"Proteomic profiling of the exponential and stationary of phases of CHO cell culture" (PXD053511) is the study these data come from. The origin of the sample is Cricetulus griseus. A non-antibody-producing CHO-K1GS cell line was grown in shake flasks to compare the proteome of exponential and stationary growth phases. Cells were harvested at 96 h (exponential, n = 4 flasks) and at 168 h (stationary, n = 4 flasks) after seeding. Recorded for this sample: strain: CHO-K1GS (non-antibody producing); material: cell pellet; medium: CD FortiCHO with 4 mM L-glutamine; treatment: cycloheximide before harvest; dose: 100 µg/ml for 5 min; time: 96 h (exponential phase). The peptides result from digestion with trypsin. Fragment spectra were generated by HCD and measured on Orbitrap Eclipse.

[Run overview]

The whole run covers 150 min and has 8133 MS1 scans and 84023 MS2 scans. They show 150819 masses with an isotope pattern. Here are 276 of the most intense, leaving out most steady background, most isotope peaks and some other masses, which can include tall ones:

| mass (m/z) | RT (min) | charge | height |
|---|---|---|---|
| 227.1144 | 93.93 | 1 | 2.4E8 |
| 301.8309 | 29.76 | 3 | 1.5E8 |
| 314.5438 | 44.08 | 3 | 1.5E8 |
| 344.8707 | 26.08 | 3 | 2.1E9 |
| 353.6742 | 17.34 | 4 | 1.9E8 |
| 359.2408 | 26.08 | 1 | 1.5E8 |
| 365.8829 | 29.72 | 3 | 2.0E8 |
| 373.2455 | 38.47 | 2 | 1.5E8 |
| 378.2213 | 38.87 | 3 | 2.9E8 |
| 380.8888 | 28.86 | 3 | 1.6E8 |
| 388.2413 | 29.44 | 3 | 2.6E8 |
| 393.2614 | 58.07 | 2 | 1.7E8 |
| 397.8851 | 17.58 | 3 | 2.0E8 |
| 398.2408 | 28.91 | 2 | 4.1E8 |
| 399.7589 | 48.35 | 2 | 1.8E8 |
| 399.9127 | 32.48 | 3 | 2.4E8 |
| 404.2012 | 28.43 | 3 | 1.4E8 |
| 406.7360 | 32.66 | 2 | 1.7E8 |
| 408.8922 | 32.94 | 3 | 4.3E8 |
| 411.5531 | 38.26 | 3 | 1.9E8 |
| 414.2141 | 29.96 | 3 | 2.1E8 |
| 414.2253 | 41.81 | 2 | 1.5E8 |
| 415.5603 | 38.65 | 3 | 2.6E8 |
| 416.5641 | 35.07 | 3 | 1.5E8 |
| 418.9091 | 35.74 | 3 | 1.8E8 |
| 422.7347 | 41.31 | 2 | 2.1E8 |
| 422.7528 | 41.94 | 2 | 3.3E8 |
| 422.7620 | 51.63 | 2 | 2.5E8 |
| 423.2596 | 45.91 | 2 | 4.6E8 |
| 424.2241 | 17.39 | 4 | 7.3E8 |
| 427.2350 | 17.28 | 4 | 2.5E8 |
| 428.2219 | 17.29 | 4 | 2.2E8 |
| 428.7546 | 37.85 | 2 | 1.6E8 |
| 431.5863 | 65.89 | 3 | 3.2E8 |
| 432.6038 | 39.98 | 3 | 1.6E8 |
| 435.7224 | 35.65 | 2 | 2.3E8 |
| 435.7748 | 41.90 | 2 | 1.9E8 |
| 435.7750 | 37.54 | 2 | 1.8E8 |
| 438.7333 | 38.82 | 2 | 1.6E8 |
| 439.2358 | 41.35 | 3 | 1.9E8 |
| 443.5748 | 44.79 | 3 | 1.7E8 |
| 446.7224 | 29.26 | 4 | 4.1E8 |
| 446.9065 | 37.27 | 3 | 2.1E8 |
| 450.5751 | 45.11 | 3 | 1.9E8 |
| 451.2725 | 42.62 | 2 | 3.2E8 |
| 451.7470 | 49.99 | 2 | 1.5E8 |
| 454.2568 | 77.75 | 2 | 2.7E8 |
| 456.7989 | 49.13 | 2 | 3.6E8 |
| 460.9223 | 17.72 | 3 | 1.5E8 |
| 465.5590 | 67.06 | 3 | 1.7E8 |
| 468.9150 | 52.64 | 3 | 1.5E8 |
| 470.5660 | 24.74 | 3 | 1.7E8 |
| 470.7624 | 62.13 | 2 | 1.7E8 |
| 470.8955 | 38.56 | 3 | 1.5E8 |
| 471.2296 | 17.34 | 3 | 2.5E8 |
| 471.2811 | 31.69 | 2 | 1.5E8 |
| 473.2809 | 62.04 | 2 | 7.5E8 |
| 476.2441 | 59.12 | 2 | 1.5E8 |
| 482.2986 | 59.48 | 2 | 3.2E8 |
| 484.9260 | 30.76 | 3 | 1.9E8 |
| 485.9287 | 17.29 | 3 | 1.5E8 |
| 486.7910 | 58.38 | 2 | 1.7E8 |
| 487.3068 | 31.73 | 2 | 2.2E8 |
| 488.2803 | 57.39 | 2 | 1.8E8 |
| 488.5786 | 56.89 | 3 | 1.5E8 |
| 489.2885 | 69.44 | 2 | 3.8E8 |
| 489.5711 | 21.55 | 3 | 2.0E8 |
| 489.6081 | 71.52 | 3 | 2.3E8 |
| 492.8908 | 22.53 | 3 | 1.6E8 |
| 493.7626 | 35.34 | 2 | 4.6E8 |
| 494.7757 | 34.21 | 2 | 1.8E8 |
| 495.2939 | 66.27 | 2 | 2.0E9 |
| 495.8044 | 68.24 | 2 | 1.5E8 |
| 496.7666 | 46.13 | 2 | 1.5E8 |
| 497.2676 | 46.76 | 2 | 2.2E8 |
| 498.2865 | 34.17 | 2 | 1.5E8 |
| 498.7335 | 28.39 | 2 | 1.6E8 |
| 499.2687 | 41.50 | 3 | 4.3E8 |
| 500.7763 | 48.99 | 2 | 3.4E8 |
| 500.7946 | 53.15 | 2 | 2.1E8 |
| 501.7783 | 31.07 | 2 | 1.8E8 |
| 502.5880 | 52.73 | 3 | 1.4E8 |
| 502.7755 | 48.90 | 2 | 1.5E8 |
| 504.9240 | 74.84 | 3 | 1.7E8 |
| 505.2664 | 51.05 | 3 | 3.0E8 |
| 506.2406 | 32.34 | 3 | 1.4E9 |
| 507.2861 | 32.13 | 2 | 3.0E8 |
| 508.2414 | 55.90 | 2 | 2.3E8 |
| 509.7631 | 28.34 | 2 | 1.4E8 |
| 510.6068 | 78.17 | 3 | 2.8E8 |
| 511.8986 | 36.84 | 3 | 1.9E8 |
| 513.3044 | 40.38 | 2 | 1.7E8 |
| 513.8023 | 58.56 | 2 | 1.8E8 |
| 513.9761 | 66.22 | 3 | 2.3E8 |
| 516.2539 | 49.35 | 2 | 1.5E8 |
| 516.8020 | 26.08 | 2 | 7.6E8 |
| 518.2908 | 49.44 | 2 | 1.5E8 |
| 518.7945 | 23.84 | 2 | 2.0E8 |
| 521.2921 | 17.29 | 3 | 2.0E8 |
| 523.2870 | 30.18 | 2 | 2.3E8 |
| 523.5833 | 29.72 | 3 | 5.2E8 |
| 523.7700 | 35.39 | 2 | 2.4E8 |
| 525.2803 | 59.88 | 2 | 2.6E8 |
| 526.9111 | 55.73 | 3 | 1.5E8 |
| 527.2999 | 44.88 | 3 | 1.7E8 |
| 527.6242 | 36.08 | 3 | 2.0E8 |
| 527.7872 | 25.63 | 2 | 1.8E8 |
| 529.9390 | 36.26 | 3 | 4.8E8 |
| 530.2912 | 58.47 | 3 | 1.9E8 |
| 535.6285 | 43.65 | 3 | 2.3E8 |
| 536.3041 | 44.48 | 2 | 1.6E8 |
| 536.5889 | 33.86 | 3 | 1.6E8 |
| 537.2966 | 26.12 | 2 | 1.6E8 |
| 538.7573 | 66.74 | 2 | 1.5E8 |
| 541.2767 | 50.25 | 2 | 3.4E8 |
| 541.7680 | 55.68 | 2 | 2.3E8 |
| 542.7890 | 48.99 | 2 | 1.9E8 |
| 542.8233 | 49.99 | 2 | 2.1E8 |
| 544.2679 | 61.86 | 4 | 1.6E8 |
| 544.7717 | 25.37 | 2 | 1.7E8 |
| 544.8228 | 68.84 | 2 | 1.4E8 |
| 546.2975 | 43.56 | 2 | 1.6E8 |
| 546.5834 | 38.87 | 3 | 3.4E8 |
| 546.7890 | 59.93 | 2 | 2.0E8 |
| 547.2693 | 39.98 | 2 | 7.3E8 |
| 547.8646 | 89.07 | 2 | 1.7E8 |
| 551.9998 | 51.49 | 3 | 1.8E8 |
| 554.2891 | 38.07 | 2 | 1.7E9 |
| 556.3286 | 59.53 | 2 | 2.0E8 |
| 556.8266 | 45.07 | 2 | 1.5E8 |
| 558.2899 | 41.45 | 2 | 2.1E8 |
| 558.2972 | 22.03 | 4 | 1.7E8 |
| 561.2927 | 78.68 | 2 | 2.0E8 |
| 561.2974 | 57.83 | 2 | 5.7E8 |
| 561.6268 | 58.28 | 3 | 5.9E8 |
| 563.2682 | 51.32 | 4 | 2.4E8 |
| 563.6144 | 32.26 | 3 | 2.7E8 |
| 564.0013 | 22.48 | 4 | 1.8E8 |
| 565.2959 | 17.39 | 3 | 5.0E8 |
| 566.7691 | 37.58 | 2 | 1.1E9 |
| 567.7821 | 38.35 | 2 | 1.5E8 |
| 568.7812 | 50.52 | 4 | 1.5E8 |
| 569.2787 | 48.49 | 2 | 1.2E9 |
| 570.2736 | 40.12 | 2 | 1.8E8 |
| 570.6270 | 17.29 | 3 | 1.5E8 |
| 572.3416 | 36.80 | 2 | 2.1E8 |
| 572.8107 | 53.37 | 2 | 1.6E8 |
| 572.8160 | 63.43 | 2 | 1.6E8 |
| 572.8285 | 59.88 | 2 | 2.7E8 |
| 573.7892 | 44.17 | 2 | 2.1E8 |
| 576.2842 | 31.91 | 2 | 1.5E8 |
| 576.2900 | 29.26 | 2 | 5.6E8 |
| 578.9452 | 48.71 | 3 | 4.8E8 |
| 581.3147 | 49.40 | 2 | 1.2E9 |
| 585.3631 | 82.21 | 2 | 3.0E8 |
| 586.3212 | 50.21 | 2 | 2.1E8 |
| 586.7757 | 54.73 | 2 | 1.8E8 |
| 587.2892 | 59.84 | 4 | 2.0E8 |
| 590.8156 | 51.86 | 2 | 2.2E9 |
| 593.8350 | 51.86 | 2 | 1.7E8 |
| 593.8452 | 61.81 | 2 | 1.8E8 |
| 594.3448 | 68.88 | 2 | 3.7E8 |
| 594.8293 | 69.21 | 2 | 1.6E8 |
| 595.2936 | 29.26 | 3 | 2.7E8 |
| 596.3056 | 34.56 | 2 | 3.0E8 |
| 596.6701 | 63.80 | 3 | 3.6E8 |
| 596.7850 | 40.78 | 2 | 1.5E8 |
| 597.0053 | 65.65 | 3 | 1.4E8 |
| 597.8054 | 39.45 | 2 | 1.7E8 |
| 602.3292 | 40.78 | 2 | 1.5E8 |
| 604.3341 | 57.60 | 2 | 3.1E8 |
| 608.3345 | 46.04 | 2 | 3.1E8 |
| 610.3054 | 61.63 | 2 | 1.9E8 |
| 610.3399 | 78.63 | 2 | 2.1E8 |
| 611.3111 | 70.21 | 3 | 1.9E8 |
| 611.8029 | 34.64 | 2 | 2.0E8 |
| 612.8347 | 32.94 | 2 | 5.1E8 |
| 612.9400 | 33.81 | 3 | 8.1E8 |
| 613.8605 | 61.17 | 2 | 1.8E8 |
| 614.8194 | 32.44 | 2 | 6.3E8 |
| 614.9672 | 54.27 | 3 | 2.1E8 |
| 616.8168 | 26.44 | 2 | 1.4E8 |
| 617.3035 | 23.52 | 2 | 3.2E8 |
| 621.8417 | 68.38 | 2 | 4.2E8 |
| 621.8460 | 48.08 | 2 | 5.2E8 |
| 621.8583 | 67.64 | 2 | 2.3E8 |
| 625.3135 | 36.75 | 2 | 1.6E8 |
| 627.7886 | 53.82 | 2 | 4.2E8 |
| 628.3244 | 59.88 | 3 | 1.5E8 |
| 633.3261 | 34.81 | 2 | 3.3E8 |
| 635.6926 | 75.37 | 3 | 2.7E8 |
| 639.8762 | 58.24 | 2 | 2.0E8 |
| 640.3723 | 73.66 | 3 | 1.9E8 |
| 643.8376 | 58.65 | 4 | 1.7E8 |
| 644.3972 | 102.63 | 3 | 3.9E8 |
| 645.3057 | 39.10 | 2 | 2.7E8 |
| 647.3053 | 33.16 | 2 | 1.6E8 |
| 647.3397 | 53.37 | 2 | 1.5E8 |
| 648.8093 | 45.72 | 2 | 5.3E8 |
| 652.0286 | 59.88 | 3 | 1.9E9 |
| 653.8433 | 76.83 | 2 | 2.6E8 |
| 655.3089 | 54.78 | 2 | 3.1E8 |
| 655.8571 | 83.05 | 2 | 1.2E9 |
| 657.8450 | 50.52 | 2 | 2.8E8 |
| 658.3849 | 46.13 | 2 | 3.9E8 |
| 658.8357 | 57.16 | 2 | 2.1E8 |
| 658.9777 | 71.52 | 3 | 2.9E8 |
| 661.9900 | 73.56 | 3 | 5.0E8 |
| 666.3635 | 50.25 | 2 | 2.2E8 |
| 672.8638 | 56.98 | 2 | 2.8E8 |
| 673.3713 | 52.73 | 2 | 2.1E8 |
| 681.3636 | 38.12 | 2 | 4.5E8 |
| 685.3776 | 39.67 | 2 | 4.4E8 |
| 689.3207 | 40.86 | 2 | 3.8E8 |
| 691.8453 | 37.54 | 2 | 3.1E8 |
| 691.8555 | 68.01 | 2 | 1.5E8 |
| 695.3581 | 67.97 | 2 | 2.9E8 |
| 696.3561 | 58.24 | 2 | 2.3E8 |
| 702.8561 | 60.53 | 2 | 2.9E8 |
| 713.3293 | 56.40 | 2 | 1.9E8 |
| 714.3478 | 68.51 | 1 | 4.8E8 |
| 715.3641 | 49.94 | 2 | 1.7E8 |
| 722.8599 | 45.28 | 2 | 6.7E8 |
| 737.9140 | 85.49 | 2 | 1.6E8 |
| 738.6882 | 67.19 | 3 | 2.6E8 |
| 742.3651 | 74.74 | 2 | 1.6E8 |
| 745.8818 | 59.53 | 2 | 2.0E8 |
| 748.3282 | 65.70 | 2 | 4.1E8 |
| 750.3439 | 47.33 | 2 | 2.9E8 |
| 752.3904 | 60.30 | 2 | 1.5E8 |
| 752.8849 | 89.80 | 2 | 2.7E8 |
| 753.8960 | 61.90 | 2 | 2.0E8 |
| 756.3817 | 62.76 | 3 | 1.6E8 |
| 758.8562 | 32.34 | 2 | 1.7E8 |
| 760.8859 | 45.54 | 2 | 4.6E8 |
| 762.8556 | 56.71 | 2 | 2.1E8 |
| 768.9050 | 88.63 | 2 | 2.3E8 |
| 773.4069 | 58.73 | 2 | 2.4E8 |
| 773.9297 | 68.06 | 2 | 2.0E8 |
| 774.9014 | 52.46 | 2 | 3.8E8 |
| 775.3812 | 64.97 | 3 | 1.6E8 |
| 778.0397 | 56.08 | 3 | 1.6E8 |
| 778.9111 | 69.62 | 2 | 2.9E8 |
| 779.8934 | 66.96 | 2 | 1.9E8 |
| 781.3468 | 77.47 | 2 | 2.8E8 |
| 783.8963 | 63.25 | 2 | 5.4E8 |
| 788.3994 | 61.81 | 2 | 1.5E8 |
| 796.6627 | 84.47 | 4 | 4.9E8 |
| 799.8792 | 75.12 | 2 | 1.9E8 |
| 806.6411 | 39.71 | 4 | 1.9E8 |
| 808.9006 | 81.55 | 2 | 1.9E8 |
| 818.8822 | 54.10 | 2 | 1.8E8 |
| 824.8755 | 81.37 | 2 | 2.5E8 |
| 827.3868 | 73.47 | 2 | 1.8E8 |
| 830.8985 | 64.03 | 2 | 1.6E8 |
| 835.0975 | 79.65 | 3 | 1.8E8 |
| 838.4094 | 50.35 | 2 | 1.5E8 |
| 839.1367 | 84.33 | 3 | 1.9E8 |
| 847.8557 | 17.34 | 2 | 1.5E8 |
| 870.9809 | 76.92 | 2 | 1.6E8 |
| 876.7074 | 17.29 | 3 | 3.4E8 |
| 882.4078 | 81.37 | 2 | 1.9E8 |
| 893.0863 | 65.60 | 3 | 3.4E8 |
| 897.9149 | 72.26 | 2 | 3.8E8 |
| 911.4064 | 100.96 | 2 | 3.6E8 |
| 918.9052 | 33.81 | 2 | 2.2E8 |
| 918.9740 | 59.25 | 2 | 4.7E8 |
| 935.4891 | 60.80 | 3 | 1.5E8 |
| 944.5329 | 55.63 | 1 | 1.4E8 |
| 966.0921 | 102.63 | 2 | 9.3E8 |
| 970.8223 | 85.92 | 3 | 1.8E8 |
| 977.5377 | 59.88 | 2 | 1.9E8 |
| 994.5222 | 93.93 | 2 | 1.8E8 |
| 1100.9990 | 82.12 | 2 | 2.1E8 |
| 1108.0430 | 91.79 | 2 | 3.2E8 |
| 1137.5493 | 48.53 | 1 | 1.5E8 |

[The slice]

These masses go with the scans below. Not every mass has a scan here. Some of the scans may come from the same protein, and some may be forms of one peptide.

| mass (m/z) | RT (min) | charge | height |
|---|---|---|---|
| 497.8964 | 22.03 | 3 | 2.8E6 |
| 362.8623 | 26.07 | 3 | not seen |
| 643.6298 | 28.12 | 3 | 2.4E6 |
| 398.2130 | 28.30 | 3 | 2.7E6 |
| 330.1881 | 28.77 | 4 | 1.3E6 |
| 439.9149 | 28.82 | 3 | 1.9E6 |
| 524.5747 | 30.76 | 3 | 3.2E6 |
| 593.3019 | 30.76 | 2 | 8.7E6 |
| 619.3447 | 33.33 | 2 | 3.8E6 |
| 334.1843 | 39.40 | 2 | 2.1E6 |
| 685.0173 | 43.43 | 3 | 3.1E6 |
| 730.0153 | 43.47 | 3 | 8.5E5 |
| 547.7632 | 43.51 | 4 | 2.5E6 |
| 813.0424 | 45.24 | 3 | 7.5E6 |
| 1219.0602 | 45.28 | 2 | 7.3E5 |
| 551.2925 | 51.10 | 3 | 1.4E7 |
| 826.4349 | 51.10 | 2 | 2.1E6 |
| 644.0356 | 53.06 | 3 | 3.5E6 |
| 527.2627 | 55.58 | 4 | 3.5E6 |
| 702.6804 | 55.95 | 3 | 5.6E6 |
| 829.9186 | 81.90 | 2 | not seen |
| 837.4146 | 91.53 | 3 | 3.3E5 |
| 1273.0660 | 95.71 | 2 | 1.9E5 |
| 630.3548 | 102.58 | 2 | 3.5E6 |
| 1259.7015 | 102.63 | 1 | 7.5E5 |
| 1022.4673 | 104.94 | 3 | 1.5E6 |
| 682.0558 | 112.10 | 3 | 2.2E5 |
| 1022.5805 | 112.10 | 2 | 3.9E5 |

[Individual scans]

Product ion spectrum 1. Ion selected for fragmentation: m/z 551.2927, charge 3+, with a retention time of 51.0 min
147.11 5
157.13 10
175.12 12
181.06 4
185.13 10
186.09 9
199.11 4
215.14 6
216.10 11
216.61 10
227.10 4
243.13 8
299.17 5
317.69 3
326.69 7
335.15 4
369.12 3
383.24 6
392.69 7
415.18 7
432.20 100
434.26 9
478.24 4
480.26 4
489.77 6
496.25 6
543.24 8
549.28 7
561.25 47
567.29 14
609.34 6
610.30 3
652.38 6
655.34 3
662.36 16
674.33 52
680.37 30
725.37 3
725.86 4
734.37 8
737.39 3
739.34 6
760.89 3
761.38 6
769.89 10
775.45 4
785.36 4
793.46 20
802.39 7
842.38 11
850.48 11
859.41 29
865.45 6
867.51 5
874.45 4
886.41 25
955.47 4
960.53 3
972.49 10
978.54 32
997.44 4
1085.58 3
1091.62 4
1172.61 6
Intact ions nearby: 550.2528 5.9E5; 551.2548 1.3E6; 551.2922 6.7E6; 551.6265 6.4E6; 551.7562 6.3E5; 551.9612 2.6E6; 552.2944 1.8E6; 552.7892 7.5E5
Best hit: IATGHSIIGQLEPC(cam)R
Match confidence: 0.99
Fragment ions:
157.13,a_2
175.12,y_1
185.13,b_2
186.09,int(GQ)
199.11,int(EP-CO)
215.14,int(LE-CO)
216.61,y_3++
227.10,int(EP)
243.13,int(LE)
299.17,int(IGQ)
335.15,y_2
392.69,y_6-H2O++
415.18,y_3-NH3
432.20,y_3
478.24,y_8-NH3++
480.26,b_5
489.77,b_10++
543.24,y_4-H2O
549.28,b_6-H2O
561.25,y_4
567.29,b_6
652.38,a_7
655.34,y_11++
662.36,b_7-H2O
674.33,y_5
680.37,b_7
725.37,y_13-H2O++
725.86,y_13-NH3++
734.37,y_13++
760.89,y_14-H2O++
761.38,y_14-NH3++
769.89,y_14++
775.45,b_8-H2O
785.36,y_6-NH3
793.46,b_8
802.39,y_6
842.38,y_7-NH3
850.48,b_9
859.41,y_7
955.47,y_8-NH3
960.53,b_10-H2O
972.49,y_8
978.54,b_10
1085.58,y_9
1091.62,b_11
1172.61,y_10
Apparently also in the isolation window: SQFENWYK [z=2] - y_1 147.11, b_2 216.10, y_3 496.25, y_4 610.30, y_5 739.34, y_6 886.41

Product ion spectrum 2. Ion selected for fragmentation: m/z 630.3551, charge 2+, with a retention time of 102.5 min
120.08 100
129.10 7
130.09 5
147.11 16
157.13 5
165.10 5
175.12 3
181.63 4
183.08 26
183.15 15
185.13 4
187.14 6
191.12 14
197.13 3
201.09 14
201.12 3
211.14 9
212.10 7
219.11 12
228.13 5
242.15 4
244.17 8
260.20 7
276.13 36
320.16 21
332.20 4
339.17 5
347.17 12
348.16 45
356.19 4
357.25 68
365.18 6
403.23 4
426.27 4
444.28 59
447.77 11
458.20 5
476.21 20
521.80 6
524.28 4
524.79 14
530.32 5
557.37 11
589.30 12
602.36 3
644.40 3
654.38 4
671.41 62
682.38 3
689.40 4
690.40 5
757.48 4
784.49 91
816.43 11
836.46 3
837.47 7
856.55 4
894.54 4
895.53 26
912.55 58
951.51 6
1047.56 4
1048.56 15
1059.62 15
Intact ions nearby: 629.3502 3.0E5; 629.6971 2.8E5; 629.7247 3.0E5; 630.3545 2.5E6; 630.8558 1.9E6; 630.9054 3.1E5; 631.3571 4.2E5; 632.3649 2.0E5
Best hit: (ac)-SAFQINLSPLK
Match confidence: 0.99
Fragment ions:
120.08,immonium F
129.10,y_1-H2O
130.09,y_1-NH3
147.11,y_1
183.08,b_2-H2O
183.15,int(PL-CO)
191.12,int(AF-CO)
201.09,b_2
201.12,int(LS)
211.14,int(PL)
219.11,int(AF)
228.13,int(IN)
242.15,int(QI)
260.20,y_2
276.13,int(FQ)
320.16,a_3
347.17,int(AFQ)
348.16,b_3
356.19,int(QIN)
357.25,y_3
426.27,y_4-H2O
444.28,y_4
447.77,y_8-H2O++
458.20,b_4-H2O
476.21,b_4
521.80,y_9-NH3++
530.32,y_9++
557.37,y_5
589.30,b_5
654.38,y_6-NH3
671.41,y_6
784.49,y_7
816.43,b_7
894.54,y_8-H2O
895.53,y_8-NH3
912.55,y_8
1059.62,y_9

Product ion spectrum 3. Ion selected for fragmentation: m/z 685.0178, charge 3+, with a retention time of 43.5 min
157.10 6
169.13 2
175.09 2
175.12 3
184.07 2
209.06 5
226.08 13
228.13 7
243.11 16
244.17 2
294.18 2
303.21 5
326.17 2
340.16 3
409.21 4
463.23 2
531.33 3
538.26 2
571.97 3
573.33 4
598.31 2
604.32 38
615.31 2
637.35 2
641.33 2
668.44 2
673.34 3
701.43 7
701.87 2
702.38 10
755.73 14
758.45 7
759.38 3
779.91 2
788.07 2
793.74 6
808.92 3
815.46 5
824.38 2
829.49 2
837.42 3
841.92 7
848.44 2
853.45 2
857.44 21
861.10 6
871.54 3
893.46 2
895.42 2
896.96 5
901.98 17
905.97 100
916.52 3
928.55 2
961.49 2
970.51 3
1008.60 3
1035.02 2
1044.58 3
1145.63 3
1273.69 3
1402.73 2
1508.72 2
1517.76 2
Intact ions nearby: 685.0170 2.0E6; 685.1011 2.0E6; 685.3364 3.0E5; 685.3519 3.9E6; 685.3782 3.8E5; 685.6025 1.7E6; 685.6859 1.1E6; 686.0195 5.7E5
Best hit: NQPPVDEGATGASQGLLDRK
Match confidence: 0.99
Fragment ions:
226.08,b_2-NH3
243.11,b_2
294.18,int(PPV)
303.21,y_2
340.16,b_3
409.21,int(PPVD)
531.33,y_4
571.97,y_17+++
604.32,y_18+++
637.35,y_13++
701.43,y_6
701.87,y_14++
759.38,y_15++
808.92,y_16++
829.49,y_7
848.44,y_17-H2O++
857.44,y_17++
896.96,y_18-H2O++
905.97,y_18++
916.52,y_8
961.49,y_19-NH3++
1044.58,y_10
1145.63,y_11
1273.69,y_13
1402.73,y_14
1517.76,y_15
Apparently also in the isolation window: GVAMNPVEHPFGGGNHQHIGKPSTIR [z=4] - b_2 157.10, y_1 175.12, b_3 228.13, y_5 573.33, y_7 758.45, y_8 871.54, y_9 1008.60

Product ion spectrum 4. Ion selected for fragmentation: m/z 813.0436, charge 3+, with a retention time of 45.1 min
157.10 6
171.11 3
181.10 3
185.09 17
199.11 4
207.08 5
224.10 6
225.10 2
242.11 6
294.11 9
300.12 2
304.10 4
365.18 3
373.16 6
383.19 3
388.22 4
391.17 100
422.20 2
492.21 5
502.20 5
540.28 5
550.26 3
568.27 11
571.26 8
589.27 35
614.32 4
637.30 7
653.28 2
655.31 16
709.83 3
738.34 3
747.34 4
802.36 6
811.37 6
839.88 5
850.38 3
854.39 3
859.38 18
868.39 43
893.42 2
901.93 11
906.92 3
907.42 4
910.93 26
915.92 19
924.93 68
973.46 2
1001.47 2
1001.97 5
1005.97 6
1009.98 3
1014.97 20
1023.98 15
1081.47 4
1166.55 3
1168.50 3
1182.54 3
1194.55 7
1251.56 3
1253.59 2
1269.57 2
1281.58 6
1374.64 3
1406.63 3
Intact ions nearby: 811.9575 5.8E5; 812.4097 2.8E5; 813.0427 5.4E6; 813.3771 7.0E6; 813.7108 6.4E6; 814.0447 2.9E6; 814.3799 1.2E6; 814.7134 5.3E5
Best hit: ETSLHSPSNASASHSQGGIPTPSGM
Match confidence: 0.99
Fragment ions:
157.10,int(SP-CO)
171.11,int(GI)
181.10,int(PT-H2O)
185.09,int(SP)
199.11,int(PT)
207.08,y_2
224.10,int(PSG-H2O)
225.10,int(HS)
242.11,int(PSG)
294.11,y_3
300.12,b_3-H2O
373.16,y_4-H2O
383.19,int(PTPS)
391.17,y_4
492.21,y_5
540.28,a_5
550.26,b_5-H2O
568.27,b_5
571.26,y_6-H2O
589.27,y_6
637.30,b_6-H2O
655.31,b_6
738.34,b_15-H2O++
747.34,b_15++
802.36,b_16-H2O++
811.37,b_16++
839.88,b_17++
859.38,b_18-H2O++
868.39,b_18++
915.92,b_19-H2O++
924.93,b_19++
973.46,b_20++
1014.97,b_21-H2O++
1023.98,b_21++
1182.54,b_12
1251.56,b_13-H2O
1269.57,b_13
1406.63,b_14

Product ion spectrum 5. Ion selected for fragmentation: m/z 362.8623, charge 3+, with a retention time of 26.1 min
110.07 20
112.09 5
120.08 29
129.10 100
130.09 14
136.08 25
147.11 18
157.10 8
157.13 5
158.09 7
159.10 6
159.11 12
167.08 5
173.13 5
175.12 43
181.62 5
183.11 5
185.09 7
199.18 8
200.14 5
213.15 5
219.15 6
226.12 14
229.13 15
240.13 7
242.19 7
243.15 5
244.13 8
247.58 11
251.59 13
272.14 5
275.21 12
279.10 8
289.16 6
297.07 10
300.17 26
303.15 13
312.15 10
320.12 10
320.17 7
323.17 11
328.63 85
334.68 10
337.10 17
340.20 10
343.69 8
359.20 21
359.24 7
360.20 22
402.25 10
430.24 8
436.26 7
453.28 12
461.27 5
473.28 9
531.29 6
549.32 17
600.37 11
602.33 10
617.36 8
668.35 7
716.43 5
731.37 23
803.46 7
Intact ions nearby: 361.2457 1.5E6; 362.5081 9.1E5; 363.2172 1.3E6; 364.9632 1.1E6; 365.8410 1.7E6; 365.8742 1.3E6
Best hit: LADTHFVQR
Match confidence: 0.99
Fragment ions:
110.07,immonium H
112.09,immonium R-NH3
120.08,immonium F
157.13,a_2
158.09,y_1-NH3
175.12,y_1
343.69,y_5++
402.25,y_3
549.32,y_4

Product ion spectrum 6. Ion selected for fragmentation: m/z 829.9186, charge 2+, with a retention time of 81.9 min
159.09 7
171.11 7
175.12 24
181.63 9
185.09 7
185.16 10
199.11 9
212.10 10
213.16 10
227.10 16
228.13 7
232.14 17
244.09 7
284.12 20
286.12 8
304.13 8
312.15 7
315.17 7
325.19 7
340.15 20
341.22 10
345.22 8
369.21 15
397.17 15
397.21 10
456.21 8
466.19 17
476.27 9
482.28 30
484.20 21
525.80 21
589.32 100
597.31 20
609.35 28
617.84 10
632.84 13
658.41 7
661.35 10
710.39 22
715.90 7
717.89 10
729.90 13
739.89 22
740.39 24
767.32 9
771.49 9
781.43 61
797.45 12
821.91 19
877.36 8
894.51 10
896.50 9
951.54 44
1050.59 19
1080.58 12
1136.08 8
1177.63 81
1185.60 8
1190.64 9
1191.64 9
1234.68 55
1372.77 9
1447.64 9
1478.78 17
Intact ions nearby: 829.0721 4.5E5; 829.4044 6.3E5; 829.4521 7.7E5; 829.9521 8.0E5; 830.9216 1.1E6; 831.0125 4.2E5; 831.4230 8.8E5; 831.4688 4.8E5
Best hit: unidentified

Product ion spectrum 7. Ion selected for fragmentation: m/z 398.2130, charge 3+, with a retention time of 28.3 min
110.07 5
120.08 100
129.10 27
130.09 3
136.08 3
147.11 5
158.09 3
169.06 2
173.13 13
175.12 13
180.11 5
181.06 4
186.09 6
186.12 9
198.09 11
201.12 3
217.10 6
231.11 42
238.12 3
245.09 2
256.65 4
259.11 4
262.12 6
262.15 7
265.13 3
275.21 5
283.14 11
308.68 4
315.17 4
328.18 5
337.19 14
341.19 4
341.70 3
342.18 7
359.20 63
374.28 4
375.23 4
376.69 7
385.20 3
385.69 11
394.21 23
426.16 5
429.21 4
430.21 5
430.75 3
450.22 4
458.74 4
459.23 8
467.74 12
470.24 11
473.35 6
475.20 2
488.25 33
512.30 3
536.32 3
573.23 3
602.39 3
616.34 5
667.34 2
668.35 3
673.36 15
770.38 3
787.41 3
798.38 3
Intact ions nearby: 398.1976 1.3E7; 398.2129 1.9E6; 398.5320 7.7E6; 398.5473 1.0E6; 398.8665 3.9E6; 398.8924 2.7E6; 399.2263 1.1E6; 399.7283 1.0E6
Best hit: QGEEFEVVKK
Match confidence: 0.99
Fragment ions:
120.08,immonium F
129.10,y_1-H2O
130.09,y_1-NH3
147.11,y_1
158.09,a_2
169.06,b_2-NH3
275.21,y_2
374.28,y_3
375.23,y_6++
426.16,b_4-H2O
430.75,y_7-H2O++
473.35,y_4
573.23,b_5-H2O
602.39,y_5

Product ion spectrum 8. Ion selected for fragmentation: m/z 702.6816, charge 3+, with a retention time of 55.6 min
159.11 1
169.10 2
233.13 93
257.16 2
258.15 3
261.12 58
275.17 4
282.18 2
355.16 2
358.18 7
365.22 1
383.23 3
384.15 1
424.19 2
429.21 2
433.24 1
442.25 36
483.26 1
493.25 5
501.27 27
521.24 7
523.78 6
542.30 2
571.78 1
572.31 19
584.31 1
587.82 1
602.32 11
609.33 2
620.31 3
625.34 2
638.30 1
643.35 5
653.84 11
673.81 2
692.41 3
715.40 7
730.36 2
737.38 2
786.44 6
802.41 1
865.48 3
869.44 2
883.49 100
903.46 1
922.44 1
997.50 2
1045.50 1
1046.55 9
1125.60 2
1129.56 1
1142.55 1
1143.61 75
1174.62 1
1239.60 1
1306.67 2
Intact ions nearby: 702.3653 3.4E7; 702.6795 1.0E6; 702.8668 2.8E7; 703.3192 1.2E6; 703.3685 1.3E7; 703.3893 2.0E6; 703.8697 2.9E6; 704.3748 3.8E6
Best hit: LNHAFFHPPPDVNVC(cam)DVK
Match confidence: 0.90
Fragment ions:
261.12,y_4++
521.24,y_4
571.78,y_10++
620.31,y_5
1045.50,y_9
1142.55,y_10
1239.60,y_11
Apparently also in the isolation window: PYPYPALTPEQK [z=2] - y_2 275.17, b_3 358.18, y_4 501.27, y_5 602.32, y_6 715.40, y_7 786.44, b_7 802.41, y_8 883.49, b_8 903.46, y_9 1046.55, b_10 1129.56, y_10 1143.61, y_11 1306.67

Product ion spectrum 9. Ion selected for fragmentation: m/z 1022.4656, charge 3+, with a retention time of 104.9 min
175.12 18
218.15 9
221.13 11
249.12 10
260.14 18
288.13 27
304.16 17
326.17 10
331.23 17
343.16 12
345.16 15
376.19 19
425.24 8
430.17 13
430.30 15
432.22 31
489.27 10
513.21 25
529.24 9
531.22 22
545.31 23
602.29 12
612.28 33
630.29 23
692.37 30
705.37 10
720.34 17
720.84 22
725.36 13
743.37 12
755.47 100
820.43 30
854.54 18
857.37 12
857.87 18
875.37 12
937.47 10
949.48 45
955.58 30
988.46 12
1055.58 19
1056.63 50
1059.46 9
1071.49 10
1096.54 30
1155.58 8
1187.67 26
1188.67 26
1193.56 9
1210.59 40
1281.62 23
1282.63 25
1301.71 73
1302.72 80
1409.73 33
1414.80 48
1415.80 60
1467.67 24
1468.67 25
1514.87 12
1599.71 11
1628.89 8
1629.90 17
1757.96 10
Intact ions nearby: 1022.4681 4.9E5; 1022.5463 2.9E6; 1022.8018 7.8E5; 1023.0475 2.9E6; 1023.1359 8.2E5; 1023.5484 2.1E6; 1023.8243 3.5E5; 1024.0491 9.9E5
Best hit: no reliable match
Several fragments fit a peptide of similar m/z: TWGADVINMTTVPEVVLAK [z=2] - y_2 218.15, b_2 288.13, y_3 331.23, b_3 345.16, y_4 430.30, b_5 531.22, b_6 630.29, b_7 743.37, y_7 755.47, y_8 854.54, y_9 955.58, b_9 988.46, y_10 1056.63, y_11 1187.67, y_12 1301.71, y_13 1414.80, y_15 1628.89

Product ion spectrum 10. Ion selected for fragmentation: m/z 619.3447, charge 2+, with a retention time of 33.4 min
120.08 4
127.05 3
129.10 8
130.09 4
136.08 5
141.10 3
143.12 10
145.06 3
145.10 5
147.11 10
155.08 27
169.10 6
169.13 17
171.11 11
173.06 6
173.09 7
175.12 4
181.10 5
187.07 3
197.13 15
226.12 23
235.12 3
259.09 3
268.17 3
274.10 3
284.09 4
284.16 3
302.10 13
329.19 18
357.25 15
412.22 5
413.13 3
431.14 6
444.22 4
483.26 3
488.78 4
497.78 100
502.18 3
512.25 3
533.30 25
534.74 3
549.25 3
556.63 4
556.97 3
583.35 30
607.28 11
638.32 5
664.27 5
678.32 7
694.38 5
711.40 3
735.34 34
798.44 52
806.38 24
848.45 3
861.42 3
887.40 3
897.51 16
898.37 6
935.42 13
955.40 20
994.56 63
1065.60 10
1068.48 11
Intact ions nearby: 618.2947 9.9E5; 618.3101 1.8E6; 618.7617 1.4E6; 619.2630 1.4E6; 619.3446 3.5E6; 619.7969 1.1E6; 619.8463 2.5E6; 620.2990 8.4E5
Best hit: ATAPVSQPEPIK
Match confidence: 0.99
Fragment ions:
129.10,y_1-H2O
130.09,y_1-NH3
141.10,int(AP-CO)
145.10,a_2
147.11,y_1
155.08,b_2-H2O
169.10,int(AP)
169.13,int(PV-CO)
173.09,b_2
197.13,int(PV)
226.12,b_3-H2O
268.17,int(APV)
284.16,int(PVS)
357.25,y_3
412.22,int(PVSQ)
488.78,y_9-H2O++
497.78,y_9++
533.30,y_10++
583.35,y_5
638.32,b_7-NH3
694.38,y_6-NH3
711.40,y_6
798.44,y_7
897.51,y_8
994.56,y_9
1065.60,y_10

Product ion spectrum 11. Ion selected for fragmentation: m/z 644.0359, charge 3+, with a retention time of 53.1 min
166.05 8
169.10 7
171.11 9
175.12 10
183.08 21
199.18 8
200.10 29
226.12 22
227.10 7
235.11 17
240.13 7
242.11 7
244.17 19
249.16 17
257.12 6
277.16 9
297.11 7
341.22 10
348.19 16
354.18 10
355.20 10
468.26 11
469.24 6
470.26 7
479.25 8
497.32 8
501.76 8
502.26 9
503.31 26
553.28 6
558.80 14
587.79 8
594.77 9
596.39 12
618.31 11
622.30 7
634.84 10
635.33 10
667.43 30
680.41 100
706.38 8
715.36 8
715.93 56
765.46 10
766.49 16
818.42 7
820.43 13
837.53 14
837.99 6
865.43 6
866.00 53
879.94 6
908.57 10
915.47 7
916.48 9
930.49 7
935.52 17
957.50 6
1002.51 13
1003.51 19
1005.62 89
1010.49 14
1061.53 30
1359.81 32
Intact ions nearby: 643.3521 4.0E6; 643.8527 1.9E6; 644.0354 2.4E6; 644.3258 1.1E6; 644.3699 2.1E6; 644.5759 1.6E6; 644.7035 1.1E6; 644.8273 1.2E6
Best hit: AQGGSVAPGSLPAAVAVRPPK
Match confidence: 0.99
Fragment ions:
169.10,int(AP)
171.11,y_3++
183.08,b_2-NH3
200.10,b_2
226.12,int(APG)
240.13,int(PAA)
242.11,int(PGS)
244.17,y_2
257.12,b_3
341.22,y_3
355.20,int(SVAP)
497.32,y_4
503.31,y_10++
553.28,b_7-H2O
596.39,y_5
667.43,y_6
680.41,y_14++
715.93,y_15++
765.46,y_16++
766.49,y_7
837.53,y_8
866.00,y_19++
908.57,y_9
1005.62,y_10
1359.81,y_14

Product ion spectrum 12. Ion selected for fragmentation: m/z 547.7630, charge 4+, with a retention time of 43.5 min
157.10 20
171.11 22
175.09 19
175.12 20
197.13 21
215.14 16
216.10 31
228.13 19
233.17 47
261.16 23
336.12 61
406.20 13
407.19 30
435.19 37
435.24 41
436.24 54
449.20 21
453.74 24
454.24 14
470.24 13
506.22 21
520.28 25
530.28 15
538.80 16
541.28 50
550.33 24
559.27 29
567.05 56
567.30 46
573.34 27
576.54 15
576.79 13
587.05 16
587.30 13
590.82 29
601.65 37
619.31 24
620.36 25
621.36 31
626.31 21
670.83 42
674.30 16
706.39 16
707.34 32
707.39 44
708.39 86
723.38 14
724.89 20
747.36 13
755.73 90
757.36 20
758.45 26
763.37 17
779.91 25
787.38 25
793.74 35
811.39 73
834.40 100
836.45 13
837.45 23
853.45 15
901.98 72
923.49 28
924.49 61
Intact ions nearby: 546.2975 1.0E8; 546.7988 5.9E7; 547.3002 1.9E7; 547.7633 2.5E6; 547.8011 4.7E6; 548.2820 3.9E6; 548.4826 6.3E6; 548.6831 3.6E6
Best hit: ELEQYGQC(cam)VAAKPESWHR
Match confidence: 0.90
Fragment ions:
175.12,y_1
215.14,a_2
406.20,y_6++
470.24,y_7++
541.28,y_9++
590.82,y_10++
670.83,y_11++
763.37,y_13++
811.39,y_6

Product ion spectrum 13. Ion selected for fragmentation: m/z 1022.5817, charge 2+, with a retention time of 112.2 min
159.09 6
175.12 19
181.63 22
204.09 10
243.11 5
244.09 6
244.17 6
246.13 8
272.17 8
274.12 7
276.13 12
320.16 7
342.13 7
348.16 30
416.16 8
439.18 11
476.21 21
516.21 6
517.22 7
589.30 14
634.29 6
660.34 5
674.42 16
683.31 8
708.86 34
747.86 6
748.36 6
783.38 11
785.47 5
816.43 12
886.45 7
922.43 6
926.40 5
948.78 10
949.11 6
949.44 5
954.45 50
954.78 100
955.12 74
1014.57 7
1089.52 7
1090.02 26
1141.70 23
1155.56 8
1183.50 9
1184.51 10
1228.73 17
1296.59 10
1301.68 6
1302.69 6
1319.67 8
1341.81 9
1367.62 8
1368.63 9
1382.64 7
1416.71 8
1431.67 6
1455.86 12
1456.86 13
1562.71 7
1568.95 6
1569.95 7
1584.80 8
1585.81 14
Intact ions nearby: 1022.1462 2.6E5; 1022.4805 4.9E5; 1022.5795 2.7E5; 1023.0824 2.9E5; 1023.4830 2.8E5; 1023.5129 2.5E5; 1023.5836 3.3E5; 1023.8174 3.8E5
Against scan 2, the neutral mass is about 784.45 Da heavier. The peaks in common include that scan's b_3, b_4, b_5 and b_7. Shifted by that mass: scan 2's y_3 to 1141.70 (y_10 here), y_4 to 1228.73 (y_11 here), y_5 to 1341.81 (y_12 here), y_6 to 1455.86 (y_13 here), y_7 to 1568.95 (y_14 here).
Best hit: (ac)-SAFQINLSPLKEPLGFIK
Match confidence: 0.90
Fragment ions:
320.16,a_3
348.16,b_3
476.21,b_4
589.30,b_5
674.42,y_6
816.43,b_7
1141.70,y_10
1228.73,y_11
1341.81,y_12
1455.86,y_13
1456.86,y_13 iso1
1568.95,y_14
1569.95,y_14 iso1
Apparently also in the isolation window: GFPPEDLMPLATAYGHALEQYEGESWR [z=3] - y_1 175.12, y_5 634.29, y_7 926.40, y_9 1183.50, y_10 1296.59, y_11 1367.62

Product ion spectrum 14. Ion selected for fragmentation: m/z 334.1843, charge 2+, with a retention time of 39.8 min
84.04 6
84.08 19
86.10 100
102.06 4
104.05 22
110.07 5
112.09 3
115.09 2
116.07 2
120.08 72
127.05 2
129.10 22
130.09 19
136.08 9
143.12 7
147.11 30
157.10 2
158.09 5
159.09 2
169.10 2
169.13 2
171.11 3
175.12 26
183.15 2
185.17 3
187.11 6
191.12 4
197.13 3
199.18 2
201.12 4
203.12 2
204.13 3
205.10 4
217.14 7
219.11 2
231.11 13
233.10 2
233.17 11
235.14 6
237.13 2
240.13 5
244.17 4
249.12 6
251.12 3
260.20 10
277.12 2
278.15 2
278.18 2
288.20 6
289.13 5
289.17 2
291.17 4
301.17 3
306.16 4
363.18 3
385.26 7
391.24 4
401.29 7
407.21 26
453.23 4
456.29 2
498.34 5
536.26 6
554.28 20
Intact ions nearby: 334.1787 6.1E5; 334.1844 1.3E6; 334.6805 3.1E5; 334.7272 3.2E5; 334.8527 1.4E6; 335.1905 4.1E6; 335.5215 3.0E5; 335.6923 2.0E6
Best hit: no reliable match

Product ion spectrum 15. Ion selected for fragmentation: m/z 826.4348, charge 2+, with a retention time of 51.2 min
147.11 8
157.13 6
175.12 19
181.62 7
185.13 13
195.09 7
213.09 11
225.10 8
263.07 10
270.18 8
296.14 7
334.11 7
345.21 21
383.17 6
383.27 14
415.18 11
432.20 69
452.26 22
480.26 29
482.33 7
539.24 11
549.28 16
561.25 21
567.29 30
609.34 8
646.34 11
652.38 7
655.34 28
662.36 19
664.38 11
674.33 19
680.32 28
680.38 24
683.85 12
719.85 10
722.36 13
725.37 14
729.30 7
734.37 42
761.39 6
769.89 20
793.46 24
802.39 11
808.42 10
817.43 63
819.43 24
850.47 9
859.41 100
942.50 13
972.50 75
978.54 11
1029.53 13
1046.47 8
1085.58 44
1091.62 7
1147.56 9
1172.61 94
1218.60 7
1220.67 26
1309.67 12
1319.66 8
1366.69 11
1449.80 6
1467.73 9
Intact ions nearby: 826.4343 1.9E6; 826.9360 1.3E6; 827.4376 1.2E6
Same neutral mass as scan 1, at another charge and at about the same time. Recurring here: scan 1's y_6, y_7, y_8, y_9, y_10, y_11++, y_13++ and y_14++.
Best hit: IATGHSIIGQLEPC(cam)R
Match confidence: 0.99
Fragment ions:
157.13,a_2
175.12,y_1
185.13,b_2
195.09,int(GH)
225.10,int(HS)
296.14,int(TGH)
383.17,int(TGHS)
415.18,y_3-NH3
432.20,y_3
452.26,a_5
480.26,b_5
549.28,b_6-H2O
561.25,y_4
567.29,b_6
646.34,y_11-H2O++
652.38,a_7
655.34,y_11++
662.36,b_7-H2O
674.33,y_5
680.38,b_7
683.85,y_12++
725.37,y_13-H2O++
734.37,y_13++
769.89,y_14++
793.46,b_8
802.39,y_6
817.43,p-H2O++
859.41,y_7
972.50,y_8
978.54,b_10
1085.58,y_9
1091.62,b_11
1172.61,y_10
1220.67,b_12
1309.67,y_11
1366.69,y_12
1467.73,y_13

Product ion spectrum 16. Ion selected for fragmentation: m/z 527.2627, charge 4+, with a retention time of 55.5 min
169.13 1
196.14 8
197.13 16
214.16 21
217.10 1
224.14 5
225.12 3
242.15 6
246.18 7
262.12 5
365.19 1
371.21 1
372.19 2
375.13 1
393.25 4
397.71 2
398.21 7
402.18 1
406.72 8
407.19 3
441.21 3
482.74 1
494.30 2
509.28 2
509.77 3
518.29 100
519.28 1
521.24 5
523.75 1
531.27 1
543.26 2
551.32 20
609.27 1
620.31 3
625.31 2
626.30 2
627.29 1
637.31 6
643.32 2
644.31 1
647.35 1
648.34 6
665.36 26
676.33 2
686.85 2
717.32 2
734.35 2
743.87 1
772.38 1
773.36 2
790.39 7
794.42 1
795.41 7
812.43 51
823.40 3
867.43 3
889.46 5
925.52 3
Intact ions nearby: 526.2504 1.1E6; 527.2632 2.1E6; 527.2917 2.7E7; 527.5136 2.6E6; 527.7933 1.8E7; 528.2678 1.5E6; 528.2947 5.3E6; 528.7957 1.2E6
Best hit: LNHAFFHPPPDVNVC(cam)DVK
Match confidence: 0.90
Fragment ions:
246.18,y_2
365.19,b_3
482.74,b_8++
521.24,y_4
531.27,b_9++
620.31,y_5
637.31,b_11++
686.85,b_12++
717.32,y_6-NH3
734.35,y_6
743.87,b_13++
867.43,b_7
Apparently also in the isolation window: QIFNGTFVK [z=2] - b_2 242.15, y_3 393.25, y_4 494.30, y_5 551.32, y_6 665.36, y_7 812.43, y_8 925.52

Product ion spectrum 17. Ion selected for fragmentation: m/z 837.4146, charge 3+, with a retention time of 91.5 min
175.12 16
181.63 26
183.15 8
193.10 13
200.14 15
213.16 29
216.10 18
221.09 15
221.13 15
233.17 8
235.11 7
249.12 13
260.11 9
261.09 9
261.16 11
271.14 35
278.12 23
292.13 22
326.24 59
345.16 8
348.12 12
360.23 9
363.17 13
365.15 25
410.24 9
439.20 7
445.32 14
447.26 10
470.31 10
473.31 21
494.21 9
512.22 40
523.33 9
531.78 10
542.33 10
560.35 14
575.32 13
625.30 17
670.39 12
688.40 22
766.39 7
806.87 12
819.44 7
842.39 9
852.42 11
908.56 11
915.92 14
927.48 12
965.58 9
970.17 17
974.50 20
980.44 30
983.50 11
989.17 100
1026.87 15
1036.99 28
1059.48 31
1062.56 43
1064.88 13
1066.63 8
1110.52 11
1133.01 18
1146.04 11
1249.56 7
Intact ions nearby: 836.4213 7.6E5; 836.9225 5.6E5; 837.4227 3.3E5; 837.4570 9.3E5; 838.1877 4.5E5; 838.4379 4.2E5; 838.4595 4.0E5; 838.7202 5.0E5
Best hit: MSEITTPSGAPFTQPLSSNEIFR
Match confidence: 0.60
Fragment ions:
175.12,y_1
348.12,b_3
531.78,y_9++
852.42,y_7
1062.56,y_9

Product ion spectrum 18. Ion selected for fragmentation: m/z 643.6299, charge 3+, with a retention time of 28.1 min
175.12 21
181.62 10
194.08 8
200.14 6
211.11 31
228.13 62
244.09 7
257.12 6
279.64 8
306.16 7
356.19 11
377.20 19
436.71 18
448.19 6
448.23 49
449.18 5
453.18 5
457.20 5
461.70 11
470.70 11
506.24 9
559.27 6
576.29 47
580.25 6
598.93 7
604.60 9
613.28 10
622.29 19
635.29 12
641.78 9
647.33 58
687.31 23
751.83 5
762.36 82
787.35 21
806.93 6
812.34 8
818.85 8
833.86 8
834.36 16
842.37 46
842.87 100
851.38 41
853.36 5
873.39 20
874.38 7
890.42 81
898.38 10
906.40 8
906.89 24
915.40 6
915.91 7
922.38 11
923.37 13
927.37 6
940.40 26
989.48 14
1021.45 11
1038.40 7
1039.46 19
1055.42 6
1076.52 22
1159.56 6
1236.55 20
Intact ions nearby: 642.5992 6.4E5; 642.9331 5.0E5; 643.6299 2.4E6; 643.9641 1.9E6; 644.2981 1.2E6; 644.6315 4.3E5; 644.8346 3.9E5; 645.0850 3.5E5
Best hit: VQQAEHC(cam)SVQDAQAAMR
Match confidence: 0.99
Fragment ions:
175.12,y_1
200.14,a_2
211.11,b_2-NH3
228.13,b_2
244.09,int(QD)
257.12,int(QQ)
306.16,y_2
356.19,b_3
377.20,y_3
436.71,y_8-H2O++
448.23,y_4
457.20,int(QQAE)
461.70,b_8-H2O++
470.70,b_8++
559.27,y_5-NH3
576.29,y_5
641.78,b_11++
647.33,y_6
687.31,y_12++
751.83,y_13++
762.36,y_7
787.35,y_14++
842.37,y_15-H2O++
842.87,y_15-NH3++
851.38,y_15++
853.36,b_7
873.39,y_8-NH3
890.42,y_8
906.40,y_16-H2O++
906.89,y_16-NH3++
915.40,y_16++
915.91,y_16++ iso1
922.38,b_8-H2O
923.37,b_8-NH3
940.40,b_8
989.48,y_9
1021.45,b_9-H2O
1039.46,b_9
1076.52,y_10
1236.55,y_11

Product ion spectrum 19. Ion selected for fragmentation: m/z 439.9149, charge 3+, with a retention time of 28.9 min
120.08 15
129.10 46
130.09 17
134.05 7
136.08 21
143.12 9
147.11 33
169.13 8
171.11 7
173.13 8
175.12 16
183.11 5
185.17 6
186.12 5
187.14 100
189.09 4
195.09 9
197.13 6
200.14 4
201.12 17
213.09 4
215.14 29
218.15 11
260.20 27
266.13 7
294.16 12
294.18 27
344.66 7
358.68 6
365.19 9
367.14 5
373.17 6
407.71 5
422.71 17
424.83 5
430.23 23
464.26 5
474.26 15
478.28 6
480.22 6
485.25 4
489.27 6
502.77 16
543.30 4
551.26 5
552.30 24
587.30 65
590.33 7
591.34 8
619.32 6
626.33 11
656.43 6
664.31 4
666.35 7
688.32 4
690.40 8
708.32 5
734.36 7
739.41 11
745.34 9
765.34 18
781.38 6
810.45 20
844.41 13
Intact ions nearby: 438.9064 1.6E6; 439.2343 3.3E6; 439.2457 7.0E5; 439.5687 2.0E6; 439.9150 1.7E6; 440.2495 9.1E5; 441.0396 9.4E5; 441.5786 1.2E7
Best hit: TLVGHALHNDLK
Match confidence: 0.99
Fragment ions:
129.10,y_1-H2O
130.09,y_1-NH3
147.11,y_1
187.14,a_2
197.13,b_2-H2O
215.14,b_2
260.20,y_2
266.13,int(GHA)
294.16,int(VGH)
365.19,int(LHN)
367.14,int(HND)
474.26,y_8++
480.22,int(LHND)
489.27,y_4
502.77,y_9++
543.30,y_10-H2O++
552.30,y_10++
626.33,y_5
739.41,y_6
810.45,y_7

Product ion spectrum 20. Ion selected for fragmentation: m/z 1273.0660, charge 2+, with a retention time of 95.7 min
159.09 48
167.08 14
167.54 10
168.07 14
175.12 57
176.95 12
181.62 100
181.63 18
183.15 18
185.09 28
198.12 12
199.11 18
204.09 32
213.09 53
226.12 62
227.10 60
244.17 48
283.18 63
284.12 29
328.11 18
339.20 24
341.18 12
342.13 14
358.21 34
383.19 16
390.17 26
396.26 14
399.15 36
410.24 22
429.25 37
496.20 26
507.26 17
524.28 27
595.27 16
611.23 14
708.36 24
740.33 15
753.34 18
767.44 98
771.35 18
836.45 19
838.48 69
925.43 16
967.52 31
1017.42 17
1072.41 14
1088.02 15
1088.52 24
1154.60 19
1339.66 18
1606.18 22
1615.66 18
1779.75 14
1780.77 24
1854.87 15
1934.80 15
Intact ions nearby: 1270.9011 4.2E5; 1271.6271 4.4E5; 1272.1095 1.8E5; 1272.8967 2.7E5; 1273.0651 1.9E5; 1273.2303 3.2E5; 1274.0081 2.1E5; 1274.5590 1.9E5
Best hit: no confident match

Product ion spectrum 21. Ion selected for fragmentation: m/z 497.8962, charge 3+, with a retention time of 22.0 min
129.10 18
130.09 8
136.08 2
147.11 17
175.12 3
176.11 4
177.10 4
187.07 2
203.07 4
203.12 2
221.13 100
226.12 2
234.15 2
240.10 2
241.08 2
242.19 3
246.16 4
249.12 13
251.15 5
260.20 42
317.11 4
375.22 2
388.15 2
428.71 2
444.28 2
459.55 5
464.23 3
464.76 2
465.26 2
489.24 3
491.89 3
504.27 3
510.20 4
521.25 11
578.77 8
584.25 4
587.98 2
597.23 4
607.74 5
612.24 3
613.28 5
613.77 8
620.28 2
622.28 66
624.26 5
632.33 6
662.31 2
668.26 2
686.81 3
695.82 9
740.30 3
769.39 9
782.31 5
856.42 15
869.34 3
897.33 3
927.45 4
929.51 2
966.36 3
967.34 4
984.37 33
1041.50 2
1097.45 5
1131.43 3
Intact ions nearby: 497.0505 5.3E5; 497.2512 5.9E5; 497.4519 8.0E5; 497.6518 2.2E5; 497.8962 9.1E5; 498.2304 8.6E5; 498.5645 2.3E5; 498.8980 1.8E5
Best hit: TFSDNASHQEDIK
Match confidence: 0.99
Fragment ions:
129.10,y_1-H2O
130.09,y_1-NH3
147.11,y_1
203.07,int(SD)
221.13,a_2
242.19,y_2-H2O
249.12,b_2
260.20,y_2
317.11,int(SDN)
375.22,y_3
388.15,int(SDNA)
428.71,y_7++
464.23,y_8++
491.89,p-H2O+++
504.27,y_4
510.20,int(HQED)
521.25,y_9++
578.77,y_10++
607.74,b_11-H2O++
613.28,y_11-H2O++
613.77,y_11-NH3++
622.28,y_11++
632.33,y_5
686.81,y_12-H2O++
695.82,y_12++
769.39,y_6
856.42,y_7
927.45,y_8
1041.50,y_9

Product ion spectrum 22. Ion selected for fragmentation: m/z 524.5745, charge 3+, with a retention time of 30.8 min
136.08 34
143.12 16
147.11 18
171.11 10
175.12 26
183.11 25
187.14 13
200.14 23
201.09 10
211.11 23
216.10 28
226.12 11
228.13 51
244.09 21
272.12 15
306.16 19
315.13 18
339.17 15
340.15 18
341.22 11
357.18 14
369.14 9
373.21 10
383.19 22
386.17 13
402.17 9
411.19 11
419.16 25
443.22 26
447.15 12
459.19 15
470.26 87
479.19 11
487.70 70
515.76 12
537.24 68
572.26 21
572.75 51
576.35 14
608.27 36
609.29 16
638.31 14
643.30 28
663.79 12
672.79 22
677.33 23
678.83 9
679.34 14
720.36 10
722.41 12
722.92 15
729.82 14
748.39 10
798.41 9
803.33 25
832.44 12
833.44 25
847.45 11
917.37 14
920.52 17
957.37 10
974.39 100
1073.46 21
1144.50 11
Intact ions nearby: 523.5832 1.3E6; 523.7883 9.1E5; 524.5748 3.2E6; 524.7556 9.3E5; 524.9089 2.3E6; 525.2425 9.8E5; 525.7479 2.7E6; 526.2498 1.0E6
Best hit: LNEAAVGNC(cam)AEHMR
Match confidence: 0.99
Fragment ions:
143.12,int(AV-CO)
171.11,int(AV)
175.12,y_1
200.14,a_2
201.09,int(EA)
211.11,b_2-NH3
216.10,int(NE-CO)
228.13,b_2
244.09,int(NE)
272.12,int(EAA)
306.16,y_2
315.13,int(NEA)
339.17,b_3-H2O
340.15,b_3-NH3
357.18,b_3
386.17,int(NEAA)
402.17,y_6++
411.19,b_4-NH3
443.22,y_3
459.19,y_7++
479.19,y_8-NH3++
487.70,y_8++
537.24,y_9++
572.26,y_4
572.75,y_10++
608.27,y_11++
638.31,b_7-NH3
643.30,y_5
663.79,y_12-H2O++
672.79,y_12++
729.82,y_13++
803.33,y_6
917.37,y_7
957.37,y_8-NH3
974.39,y_8
1073.46,y_9
1144.50,y_10

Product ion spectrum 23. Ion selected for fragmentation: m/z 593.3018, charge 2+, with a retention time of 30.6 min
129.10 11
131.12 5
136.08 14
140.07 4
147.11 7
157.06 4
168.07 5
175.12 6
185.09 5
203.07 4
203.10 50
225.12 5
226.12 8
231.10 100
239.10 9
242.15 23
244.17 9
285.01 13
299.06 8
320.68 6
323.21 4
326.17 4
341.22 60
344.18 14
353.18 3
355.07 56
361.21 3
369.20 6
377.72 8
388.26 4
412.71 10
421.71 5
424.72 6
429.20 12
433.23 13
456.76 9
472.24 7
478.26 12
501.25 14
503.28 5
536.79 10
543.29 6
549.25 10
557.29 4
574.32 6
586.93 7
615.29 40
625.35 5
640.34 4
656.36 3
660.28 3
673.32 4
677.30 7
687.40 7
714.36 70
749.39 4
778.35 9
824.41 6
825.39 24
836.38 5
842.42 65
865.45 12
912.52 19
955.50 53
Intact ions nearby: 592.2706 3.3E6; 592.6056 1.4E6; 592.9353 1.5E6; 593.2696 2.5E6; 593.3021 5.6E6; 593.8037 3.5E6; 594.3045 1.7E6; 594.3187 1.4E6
Best hit: TEIQVNC(cam)PPK
Match confidence: 0.99
Fragment ions:
129.10,y_1-H2O
147.11,y_1
203.10,a_2
231.10,b_2
242.15,int(IQ)
244.17,y_2
323.21,y_3-H2O
326.17,b_3-H2O
341.22,y_3
344.18,b_3
421.71,y_7++
472.24,b_4
478.26,y_8++
501.25,y_4
615.29,y_5
714.36,y_6
825.39,y_7-NH3
842.42,y_7
955.50,y_8
Apparently also in the isolation window: SDVNKEYYTQNMER [z=3] - y_1 175.12, b_2 203.07, y_4 549.25, b_6 673.32, y_5 677.30, y_6 778.35, b_7 836.38

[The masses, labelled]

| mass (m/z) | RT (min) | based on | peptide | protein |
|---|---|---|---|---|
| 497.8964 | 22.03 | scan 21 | TFSDNASHQEDIK | RNA exonuclease 4 (A0A8C2LZG7) |
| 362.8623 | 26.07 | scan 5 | LADTHFVQR | Polr3c |
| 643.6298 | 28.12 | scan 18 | VQQAEHC(cam)SVQDAQAAMR | RNA exonuclease 4 (A0A8C2LZG7) |
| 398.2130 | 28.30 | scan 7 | QGEEFEVVKK | RNA exonuclease 4 (A0A8C2LZG7) |
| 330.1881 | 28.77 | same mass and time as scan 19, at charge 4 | TLVGHALHNDLK | RNA exonuclease 4 (A0A8C2LZG7) |
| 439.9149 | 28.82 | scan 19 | TLVGHALHNDLK | RNA exonuclease 4 (A0A8C2LZG7) |
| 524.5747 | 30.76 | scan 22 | LNEAAVGNC(cam)AEHMR | Chchd5 |
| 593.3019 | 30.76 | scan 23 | TEIQVNC(cam)PPK | Synaptophysin like 1 (A0A8C2MJ11) |
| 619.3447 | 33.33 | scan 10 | ATAPVSQPEPIK | RNA exonuclease 4 (A0A8C2LZG7) |
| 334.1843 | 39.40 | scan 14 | not assigned | - |
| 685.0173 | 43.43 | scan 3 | NQPPVDEGATGASQGLLDRK | SDC1 |
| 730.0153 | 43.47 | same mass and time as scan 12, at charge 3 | ELEQYGQC(cam)VAAKPESWHR | Chchd5 |
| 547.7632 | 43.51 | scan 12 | ELEQYGQC(cam)VAAKPESWHR | Chchd5 |
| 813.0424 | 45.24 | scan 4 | ETSLHSPSNASASHSQGGIPTPSGM | Synaptophysin like 1 (A0A8C2MJ11) |
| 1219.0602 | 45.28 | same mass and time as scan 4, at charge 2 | ETSLHSPSNASASHSQGGIPTPSGM | Synaptophysin like 1 (A0A8C2MJ11) |
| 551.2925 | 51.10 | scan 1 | IATGHSIIGQLEPC(cam)R | Synaptophysin like 1 (A0A8C2MJ11) |
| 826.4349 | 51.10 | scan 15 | IATGHSIIGQLEPC(cam)R | Synaptophysin like 1 (A0A8C2MJ11) |
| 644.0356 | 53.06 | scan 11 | AQGGSVAPGSLPAAVAVRPPK | RNA exonuclease 4 (A0A8C2LZG7) |
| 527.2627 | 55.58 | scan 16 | LNHAFFHPPPDVNVC(cam)DVK | Synaptophysin like 1 (A0A8C2MJ11) |
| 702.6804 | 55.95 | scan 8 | LNHAFFHPPPDVNVC(cam)DVK | Synaptophysin like 1 (A0A8C2MJ11) |
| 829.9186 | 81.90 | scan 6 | not assigned | - |
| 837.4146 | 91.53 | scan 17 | MSEITTPSGAPFTQPLSSNEIFR (uncertain) | Polr3c, if the peptide is right |
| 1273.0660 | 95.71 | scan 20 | not assigned | - |
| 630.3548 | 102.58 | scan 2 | (ac)-SAFQINLSPLK | Synaptophysin like 1 (A0A8C2MJ11) |
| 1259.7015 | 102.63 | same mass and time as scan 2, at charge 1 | (ac)-SAFQINLSPLK | Synaptophysin like 1 (A0A8C2MJ11) |
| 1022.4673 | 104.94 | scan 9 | not assigned | - |
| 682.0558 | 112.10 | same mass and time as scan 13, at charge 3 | (ac)-SAFQINLSPLKEPLGFIK | Synaptophysin like 1 (A0A8C2MJ11) |
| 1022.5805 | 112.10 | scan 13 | (ac)-SAFQINLSPLKEPLGFIK | Synaptophysin like 1 (A0A8C2MJ11) |

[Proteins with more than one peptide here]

- Scans 1, 2, 4, 8, 13, 15, 16 and 23: 6 peptides of Synaptophysin like 1 (A0A8C2MJ11). These scans cover residues 20-37, 58-67, 84-101, 180-194 and 235-259 of its 259 residues.
- Scans 7, 10, 11, 18, 19 and 21: 6 peptides of RNA exonuclease 4 (A0A8C2LZG7). These scans cover residues 20-31, 47-67, 165-177, 307-316, 326-337 and 380-396 of its 427 residues.
- Scans 12 and 22: 2 peptides of Coiled-coil-helix-coiled-coil-helix domain containing 5 (Chchd5, A0A8C2MH71). These scans cover residues 15-32 and 71-84 of its 112 residues.